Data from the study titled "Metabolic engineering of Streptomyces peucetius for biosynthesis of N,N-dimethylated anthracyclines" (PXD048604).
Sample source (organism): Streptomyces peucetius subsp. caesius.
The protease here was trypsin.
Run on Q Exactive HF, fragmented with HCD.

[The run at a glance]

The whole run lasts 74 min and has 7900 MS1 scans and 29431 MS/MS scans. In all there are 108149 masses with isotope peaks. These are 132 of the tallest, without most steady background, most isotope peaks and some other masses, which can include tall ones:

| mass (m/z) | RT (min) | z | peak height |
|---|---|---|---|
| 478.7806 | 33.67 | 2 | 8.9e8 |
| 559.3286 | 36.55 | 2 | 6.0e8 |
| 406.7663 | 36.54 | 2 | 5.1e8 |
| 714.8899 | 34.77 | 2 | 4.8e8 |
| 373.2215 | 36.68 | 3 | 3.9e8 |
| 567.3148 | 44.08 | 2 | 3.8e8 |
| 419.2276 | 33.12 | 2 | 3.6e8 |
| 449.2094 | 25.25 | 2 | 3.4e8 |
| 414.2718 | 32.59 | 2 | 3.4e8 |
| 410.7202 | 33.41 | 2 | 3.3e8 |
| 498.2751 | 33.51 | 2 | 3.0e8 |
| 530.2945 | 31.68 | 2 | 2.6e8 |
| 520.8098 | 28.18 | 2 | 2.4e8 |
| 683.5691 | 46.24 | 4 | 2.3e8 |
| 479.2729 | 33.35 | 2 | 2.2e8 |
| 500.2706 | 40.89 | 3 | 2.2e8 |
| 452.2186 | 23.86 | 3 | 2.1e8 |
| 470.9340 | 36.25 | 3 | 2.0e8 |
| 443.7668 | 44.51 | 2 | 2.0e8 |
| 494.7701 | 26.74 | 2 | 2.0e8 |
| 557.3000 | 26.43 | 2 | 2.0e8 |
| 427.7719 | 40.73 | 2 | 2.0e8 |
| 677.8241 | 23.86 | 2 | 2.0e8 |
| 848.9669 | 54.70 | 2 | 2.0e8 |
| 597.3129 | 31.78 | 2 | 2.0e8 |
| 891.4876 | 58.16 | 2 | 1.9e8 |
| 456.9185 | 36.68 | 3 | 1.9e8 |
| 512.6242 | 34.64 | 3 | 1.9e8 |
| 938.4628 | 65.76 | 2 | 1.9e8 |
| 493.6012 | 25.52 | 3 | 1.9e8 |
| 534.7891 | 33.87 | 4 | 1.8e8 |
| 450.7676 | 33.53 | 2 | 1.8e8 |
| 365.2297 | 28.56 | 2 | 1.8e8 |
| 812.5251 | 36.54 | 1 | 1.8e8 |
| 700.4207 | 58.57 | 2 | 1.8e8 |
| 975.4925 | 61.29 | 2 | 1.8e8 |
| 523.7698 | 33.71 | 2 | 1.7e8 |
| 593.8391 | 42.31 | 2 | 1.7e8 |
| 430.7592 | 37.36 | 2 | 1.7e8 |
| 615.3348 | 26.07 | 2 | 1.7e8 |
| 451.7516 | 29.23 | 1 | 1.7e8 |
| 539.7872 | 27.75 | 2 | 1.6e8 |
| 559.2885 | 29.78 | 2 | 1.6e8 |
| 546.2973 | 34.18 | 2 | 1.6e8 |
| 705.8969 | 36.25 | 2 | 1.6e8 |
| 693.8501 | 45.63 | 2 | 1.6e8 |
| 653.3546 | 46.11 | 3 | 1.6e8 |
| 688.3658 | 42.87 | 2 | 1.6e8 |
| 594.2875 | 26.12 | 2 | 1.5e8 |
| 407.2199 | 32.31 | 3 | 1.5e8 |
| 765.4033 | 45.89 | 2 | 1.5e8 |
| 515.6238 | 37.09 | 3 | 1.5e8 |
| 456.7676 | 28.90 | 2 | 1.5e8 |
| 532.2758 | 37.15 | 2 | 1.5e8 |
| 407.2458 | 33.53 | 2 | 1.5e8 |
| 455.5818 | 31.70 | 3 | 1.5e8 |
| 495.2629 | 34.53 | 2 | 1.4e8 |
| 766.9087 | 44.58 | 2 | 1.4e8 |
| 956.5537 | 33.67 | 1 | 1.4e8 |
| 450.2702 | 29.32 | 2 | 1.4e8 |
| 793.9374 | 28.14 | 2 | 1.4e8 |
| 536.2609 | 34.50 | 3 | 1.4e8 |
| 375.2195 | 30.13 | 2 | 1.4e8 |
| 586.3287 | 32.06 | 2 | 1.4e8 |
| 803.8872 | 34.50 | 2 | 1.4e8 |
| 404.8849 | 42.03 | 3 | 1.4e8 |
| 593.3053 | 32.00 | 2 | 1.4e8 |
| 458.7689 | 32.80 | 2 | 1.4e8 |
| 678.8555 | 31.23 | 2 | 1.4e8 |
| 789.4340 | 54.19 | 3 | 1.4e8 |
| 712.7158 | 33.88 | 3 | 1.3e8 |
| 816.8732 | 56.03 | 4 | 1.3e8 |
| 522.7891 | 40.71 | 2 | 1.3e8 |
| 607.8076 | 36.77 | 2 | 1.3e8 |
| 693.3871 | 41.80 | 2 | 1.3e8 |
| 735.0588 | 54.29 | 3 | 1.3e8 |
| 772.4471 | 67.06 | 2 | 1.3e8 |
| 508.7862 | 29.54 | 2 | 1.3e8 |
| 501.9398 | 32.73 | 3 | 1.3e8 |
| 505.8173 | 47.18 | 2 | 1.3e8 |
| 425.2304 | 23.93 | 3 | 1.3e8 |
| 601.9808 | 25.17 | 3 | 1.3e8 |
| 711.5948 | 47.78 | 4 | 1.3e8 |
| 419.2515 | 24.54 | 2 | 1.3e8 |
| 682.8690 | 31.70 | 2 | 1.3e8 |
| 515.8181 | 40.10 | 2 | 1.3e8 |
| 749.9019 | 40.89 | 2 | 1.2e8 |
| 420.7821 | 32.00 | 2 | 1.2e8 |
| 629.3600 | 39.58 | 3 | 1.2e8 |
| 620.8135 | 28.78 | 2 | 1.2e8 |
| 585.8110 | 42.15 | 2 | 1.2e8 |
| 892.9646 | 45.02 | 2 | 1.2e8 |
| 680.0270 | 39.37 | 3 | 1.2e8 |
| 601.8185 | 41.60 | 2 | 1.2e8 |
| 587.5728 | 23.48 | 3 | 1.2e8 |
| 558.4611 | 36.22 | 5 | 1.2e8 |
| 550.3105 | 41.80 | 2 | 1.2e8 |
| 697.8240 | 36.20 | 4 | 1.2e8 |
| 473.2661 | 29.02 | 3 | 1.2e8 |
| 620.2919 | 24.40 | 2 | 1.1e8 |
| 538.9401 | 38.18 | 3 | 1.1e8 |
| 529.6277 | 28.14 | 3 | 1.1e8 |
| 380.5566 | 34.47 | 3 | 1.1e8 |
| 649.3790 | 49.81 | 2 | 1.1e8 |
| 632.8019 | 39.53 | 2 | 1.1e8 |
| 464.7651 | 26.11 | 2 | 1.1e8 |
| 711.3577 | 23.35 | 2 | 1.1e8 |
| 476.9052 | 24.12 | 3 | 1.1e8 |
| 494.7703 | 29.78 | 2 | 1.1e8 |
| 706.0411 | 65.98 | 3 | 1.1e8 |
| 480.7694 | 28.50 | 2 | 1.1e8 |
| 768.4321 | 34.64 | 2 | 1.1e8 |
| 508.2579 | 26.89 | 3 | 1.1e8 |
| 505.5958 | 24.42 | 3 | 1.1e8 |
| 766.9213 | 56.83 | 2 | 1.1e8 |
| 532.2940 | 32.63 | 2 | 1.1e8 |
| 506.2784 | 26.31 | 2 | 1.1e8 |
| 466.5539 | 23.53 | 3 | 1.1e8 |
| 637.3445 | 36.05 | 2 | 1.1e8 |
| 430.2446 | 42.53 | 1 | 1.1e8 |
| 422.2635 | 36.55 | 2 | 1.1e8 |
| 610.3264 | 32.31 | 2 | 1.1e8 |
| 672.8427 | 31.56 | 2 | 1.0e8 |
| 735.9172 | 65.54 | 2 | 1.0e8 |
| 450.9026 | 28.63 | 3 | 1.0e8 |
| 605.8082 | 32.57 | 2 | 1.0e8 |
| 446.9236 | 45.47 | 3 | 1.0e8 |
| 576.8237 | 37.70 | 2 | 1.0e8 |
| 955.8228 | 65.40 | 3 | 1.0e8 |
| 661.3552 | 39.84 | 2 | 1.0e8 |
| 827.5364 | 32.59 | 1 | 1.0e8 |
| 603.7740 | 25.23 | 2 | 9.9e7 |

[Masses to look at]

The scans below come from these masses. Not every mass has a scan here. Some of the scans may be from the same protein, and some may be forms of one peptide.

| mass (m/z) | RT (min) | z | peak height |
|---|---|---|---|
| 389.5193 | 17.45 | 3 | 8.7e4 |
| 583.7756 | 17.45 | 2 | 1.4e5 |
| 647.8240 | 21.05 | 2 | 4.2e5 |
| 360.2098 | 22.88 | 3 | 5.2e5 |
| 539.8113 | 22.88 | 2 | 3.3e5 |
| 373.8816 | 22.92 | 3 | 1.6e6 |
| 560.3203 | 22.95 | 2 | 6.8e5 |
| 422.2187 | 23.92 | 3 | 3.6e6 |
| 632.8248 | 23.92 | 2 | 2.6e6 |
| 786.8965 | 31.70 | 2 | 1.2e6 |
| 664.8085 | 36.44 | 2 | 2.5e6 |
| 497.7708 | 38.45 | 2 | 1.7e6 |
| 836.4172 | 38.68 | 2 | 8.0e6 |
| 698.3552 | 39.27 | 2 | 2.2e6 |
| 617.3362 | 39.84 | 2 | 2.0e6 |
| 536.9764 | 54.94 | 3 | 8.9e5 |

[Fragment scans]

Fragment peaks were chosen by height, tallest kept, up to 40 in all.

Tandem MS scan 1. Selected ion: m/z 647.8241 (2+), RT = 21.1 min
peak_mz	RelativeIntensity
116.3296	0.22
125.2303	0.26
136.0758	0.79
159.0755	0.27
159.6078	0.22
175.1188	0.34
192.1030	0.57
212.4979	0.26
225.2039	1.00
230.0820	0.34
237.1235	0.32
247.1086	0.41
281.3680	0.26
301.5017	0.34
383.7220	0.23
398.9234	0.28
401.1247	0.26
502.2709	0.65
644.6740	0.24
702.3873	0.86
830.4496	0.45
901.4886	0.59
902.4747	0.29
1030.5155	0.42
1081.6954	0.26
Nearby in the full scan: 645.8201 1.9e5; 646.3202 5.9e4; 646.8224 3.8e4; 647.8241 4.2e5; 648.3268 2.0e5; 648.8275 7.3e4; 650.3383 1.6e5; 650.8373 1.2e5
Annotated peaks:
  702.3873 y6
  136.0758 imm(Y)
  502.2709 y4
  901.4886 y8
  830.4496 y7
  1030.5155 y9
  247.1086 b2-H2O
  175.1188 y1
  237.1235 a2
Best hit: YTEAQTVAQQR, probability 99%
Protein: Succinic semialdehyde dehydrogenase (OGH68_21775, A0ABY6ICA0)

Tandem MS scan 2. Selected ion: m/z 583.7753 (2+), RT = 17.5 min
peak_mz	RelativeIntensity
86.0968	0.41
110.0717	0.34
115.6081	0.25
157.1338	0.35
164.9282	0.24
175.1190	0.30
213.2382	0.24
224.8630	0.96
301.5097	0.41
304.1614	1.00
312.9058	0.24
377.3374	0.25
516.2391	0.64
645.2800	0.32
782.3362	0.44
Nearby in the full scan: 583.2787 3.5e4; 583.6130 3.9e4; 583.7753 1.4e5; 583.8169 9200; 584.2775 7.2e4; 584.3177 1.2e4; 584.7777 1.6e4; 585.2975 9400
Annotated peaks:
  304.1614 y2
  516.2391 y4
  782.3362 y6
  86.0968 imm(L/I)
  157.1338 a2
  110.0717 imm(H)
  645.2800 y5
  175.1190 y1
Best hit: LAEAHEPDER, probability 99%

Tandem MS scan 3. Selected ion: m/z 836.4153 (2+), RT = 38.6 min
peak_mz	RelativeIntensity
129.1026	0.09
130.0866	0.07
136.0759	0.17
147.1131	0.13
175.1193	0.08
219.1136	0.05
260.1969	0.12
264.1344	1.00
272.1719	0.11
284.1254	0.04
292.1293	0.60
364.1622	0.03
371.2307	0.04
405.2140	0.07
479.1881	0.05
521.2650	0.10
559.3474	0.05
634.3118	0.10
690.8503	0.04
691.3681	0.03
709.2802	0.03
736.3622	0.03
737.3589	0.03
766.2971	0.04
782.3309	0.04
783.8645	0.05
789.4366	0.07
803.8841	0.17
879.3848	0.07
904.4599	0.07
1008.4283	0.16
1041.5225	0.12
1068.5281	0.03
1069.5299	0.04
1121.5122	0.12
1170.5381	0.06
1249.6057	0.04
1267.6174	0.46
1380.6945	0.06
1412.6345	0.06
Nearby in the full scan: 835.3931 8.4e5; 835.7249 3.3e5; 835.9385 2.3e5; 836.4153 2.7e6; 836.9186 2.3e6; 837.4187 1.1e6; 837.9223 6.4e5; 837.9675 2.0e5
Annotated peaks:
  264.1344 a2
  292.1293 b2
  1267.6174 y11
  136.0759 imm(Y)
  147.1131 y1
  260.1969 y2
  1041.5225 y9
  634.3118 y11++
  521.2650 y9++
  129.1026 y1-H2O
  904.4599 y8
  130.0866 y1-NH3
  789.4366 y7
  405.2140 b3
  1380.6945 y12
  1412.6345 b12
  559.3474 y5
  479.1881 int PEHD
  690.8503 y12++
  371.2307 y3-H2O
  1249.6057 y11-H2O
  709.2802 int PEHDTE
  364.1622 int PEH
Best hit: [+57.0215]-AYLPEHDTEGLEIK, probability 70%

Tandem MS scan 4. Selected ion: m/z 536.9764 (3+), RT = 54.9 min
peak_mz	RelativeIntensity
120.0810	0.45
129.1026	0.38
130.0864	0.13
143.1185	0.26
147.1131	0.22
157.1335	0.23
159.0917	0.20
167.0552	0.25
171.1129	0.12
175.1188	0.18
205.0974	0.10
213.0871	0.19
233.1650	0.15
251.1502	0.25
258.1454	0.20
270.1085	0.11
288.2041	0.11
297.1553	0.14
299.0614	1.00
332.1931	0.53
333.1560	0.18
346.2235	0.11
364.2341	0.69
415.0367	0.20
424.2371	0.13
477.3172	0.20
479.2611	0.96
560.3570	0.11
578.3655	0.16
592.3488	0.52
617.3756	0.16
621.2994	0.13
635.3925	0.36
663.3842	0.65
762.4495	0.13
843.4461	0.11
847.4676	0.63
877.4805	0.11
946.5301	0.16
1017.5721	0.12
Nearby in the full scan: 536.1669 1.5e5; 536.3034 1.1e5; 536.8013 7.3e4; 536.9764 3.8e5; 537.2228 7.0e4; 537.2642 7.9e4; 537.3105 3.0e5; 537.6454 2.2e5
Annotated peaks:
  479.2611 y4
  364.2341 b3
  663.3842 y6
  847.4676 b8
  332.1931 y3
  592.3488 y5
  120.0810 imm(F)
  129.1026 y1-H2O
  635.3925 b6
  143.1185 int VA-CO
  251.1502 int LH
  147.1131 y1
  258.1454 y2-NH3
  477.3172 b4
  213.0871 int PD
  333.1560 int FGQ
  578.3655 b5
  617.3756 b6-H2O
  946.5301 b9
  424.2371 b8++
  762.4495 y7
  130.0864 y1-NH3
  171.1129 int VA
  1017.5721 b10
  877.4805 y8
  270.1085 int GPD
  560.3570 b5-H2O
  346.2235 b3-H2O
  205.0974 int FG
Best hit: LLHLTGPDVALFGQK, probability 99%
Protein: Pantothenate synthetase (panC, A0ABY6I9I8)

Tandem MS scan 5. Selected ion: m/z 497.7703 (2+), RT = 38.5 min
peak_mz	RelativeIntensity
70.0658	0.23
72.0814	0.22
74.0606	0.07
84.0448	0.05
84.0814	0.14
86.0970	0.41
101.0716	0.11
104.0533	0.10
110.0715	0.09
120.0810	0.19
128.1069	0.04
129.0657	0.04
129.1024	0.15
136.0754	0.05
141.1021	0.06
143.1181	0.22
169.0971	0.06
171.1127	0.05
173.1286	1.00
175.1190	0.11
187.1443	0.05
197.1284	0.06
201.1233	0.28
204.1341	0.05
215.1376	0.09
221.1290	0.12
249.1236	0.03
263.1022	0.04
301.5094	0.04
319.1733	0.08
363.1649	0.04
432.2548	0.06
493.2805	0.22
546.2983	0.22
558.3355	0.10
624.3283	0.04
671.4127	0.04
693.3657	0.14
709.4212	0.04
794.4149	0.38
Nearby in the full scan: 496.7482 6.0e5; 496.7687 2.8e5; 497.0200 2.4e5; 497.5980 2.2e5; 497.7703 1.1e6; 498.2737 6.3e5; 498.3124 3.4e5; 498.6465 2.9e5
Annotated peaks:
  173.1286 a2
  86.0970 imm(L/I)
  794.4149 y7
  201.1233 b2
  546.2983 y5
  72.0814 imm(V)
  120.0810 imm(F)
  693.3657 y6
  221.1290 int TF-CO
  175.1190 y1
  319.1733 y3
  74.0606 a1
  432.2548 y4
  363.1649 int TFN
  249.1236 int TF
Best hit: TVTFNLSGR, probability 99%

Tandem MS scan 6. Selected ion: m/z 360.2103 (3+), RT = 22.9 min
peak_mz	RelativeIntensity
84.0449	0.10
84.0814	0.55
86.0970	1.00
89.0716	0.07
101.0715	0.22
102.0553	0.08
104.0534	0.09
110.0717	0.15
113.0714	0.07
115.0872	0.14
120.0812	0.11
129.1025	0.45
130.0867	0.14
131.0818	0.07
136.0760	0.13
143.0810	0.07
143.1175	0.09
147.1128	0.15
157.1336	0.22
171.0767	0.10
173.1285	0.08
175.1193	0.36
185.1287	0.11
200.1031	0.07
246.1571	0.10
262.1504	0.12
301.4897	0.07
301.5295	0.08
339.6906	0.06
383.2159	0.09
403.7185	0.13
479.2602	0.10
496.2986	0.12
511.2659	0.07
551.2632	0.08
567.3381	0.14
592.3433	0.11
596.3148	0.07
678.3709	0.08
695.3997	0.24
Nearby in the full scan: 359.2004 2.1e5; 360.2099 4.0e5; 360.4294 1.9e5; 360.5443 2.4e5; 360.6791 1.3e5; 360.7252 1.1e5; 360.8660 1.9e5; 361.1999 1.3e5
Annotated peaks:
  86.0970 imm(L/I)
  175.1193 y1
  695.3997 y6
  157.1336 a2
  101.0715 imm(Q)
  110.0717 imm(H)
  115.0872 int AA-CO
  567.3381 y5
  403.7185 y7-NH3++
  496.2986 y4
  185.1287 b2
  84.0449 imm(Q-NH3)
  246.1571 y2
  383.2159 y3
  678.3709 y6-NH3
  200.1031 int AQ
  143.0810 int AA
  339.6906 y6-NH3++
Best hit: LAAQQALHAR, probability 99%
Protein: Pantothenate synthetase (panC, A0ABY6I9I8)

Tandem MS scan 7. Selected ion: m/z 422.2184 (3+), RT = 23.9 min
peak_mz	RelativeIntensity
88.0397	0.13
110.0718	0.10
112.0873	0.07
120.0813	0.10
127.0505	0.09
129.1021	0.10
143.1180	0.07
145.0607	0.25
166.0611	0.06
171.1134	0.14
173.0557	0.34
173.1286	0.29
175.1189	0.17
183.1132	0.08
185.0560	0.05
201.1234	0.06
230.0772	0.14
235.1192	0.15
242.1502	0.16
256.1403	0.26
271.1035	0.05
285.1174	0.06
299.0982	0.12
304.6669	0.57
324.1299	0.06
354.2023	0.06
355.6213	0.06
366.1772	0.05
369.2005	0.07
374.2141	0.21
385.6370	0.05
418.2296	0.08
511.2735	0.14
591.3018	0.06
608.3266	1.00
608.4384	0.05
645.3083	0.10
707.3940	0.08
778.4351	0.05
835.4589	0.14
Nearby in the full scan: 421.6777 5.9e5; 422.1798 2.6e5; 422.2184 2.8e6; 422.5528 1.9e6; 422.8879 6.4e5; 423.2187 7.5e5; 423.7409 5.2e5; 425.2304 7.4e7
Annotated peaks:
  608.3266 y5
  304.6669 y5++
  173.0557 b2
  173.1286 int SL-CO
  256.1403 y4++
  145.0607 a2
  374.2141 y3
  175.1189 y1
  242.1502 int LGA
  235.1192 int PH
  230.0772 b3
  511.2735 y4
  835.4589 y8
  171.1134 int LG
  88.0397 a1
  299.0982 b4-H2O
  110.0718 imm(H)
  707.3940 y6
  418.2296 y8++
  183.1132 int SL-H2O
  143.1180 int LG-CO
  112.0873 imm(R-NH3)
  591.3018 y5-NH3
  354.2023 y6++
  201.1234 int SL
  778.4351 y7
Best hit: DGGSLGAVPHAQR, probability 99%

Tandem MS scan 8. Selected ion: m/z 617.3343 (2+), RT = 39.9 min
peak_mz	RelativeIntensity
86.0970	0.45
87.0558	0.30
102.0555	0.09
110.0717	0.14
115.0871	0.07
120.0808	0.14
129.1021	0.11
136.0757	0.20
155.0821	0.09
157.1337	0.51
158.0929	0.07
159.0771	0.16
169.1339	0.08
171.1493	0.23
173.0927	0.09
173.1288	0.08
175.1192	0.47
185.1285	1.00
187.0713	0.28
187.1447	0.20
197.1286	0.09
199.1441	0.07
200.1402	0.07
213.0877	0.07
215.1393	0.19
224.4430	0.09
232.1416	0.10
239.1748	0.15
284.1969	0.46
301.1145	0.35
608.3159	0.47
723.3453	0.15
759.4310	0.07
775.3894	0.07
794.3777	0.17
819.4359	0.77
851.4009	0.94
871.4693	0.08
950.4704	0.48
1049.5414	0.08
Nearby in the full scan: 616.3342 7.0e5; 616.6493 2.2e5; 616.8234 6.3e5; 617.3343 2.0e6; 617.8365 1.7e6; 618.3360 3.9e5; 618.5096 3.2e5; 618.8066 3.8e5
Annotated peaks:
  185.1285 b2
  851.4009 y9
  157.1337 a2
  950.4704 y10
  175.1192 y1
  608.3159 y6
  284.1969 b3
  86.0970 imm(L/I)
  301.1145 int GADG
  187.0713 int AD
  171.1493 int VV-CO
  794.3777 y8
  159.0771 int AD-CO
  723.3453 y7
  120.0808 imm(F)
  1049.5414 y11
  158.0929 y1-NH3
  199.1441 int VV
Best hit: ALVVGADGSFAAR, probability 99%

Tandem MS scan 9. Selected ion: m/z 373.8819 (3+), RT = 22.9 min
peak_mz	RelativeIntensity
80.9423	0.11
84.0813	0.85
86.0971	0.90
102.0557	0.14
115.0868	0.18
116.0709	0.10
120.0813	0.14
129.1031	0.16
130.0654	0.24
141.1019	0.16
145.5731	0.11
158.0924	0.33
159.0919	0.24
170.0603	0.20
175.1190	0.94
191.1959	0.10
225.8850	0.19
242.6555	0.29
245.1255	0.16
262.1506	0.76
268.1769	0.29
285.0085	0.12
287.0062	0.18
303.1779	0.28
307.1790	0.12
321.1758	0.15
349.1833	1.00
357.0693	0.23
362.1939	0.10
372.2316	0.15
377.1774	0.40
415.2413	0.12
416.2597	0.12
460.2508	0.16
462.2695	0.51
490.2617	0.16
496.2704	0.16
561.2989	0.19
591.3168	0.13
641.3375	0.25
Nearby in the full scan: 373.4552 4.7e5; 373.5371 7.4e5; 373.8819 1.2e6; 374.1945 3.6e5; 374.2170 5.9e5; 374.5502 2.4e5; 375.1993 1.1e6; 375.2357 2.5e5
Annotated peaks:
  349.1833 y3
  175.1190 y1
  86.0971 imm(L/I)
  84.0813 imm(K-NH3)
  262.1506 y2
  462.2695 y4
  158.0924 y1-NH3
  268.1769 b2-NH3
  641.3375 b5-NH3
  496.2704 y8++
  245.1255 y2-NH3
  321.1758 b5-NH3++
  120.0813 imm(F)
  102.0557 imm(E)
  591.3168 y5
  415.2413 b3-NH3
Best hit: KRFPEISSR, probability 99%

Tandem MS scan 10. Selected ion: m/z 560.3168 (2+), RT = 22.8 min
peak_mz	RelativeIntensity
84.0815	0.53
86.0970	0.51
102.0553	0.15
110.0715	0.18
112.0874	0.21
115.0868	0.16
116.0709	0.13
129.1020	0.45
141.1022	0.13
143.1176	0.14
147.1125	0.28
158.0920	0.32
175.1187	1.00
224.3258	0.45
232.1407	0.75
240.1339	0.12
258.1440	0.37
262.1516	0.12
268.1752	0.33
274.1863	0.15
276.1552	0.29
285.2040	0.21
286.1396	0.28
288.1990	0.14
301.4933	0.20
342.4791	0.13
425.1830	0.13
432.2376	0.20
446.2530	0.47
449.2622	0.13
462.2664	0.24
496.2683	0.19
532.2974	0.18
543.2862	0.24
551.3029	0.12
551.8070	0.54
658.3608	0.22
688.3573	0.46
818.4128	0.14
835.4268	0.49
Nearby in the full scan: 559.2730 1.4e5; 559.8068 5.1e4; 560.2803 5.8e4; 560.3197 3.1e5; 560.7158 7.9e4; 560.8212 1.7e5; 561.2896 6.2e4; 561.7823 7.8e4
The same neutral mass as scan 9, in a different charge state and at about the same time. Shared peaks include that scan's y1, y2, y4 and y8++.
Annotated peaks:
  175.1187 y1
  551.8070 precursor-NH3++
  84.0815 imm(K-NH3)
  86.0970 imm(L/I)
  835.4268 y7
  688.3573 y6
  268.1752 b2-NH3
  158.0920 y1-NH3
  462.2664 y4
  658.3608 b5
  112.0874 imm(R-NH3)
  285.2040 b2
  496.2683 y8++
  102.0553 imm(E)
  818.4128 y7-NH3
  551.3029 precursor-H2O++
  262.1516 y2
Best hit: KRFPEISSR, probability 99%

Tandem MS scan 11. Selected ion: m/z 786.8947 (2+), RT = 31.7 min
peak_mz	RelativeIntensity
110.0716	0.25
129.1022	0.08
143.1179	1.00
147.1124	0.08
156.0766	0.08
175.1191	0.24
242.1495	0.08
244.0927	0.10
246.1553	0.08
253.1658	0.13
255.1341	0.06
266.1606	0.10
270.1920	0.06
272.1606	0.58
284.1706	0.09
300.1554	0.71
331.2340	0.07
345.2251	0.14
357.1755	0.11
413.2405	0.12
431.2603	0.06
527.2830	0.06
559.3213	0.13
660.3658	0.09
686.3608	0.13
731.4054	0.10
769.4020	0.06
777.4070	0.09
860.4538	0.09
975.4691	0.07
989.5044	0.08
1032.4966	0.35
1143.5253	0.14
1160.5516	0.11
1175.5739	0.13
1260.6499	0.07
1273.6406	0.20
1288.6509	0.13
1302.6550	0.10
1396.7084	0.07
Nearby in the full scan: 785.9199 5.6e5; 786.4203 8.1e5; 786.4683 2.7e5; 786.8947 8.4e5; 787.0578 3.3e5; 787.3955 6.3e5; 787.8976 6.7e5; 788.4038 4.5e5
Annotated peaks: none
Best hit: no confident match

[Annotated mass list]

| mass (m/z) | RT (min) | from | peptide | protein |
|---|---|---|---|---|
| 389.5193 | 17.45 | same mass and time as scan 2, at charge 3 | LAEAHEPDER | - |
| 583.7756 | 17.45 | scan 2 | LAEAHEPDER | - |
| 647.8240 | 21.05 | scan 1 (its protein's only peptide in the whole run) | YTEAQTVAQQR | Succinic semialdehyde dehydrogenase (A0ABY6ICA0) (rests on one peptide) |
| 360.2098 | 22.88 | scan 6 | LAAQQALHAR | panC |
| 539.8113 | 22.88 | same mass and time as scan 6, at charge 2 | LAAQQALHAR | panC |
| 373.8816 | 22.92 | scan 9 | KRFPEISSR | - |
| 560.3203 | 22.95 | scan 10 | KRFPEISSR | - |
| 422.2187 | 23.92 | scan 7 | DGGSLGAVPHAQR | - |
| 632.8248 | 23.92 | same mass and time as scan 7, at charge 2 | DGGSLGAVPHAQR | - |
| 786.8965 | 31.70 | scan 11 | unassigned | - |
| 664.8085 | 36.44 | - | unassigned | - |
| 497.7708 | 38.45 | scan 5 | TVTFNLSGR | - |
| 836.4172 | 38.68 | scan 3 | [+57.0215]-AYLPEHDTEGLEIK (uncertain) | - |
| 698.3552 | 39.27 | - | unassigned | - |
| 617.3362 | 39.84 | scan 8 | ALVVGADGSFAAR | - |
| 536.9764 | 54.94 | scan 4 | LLHLTGPDVALFGQK | panC |

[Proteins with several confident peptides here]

- Scans 4 and 6: 2 peptides of Pantothenate synthetase (panC, A0ABY6I9I8). These scans cover residues 142-156 and 220-229 of its 369 residues.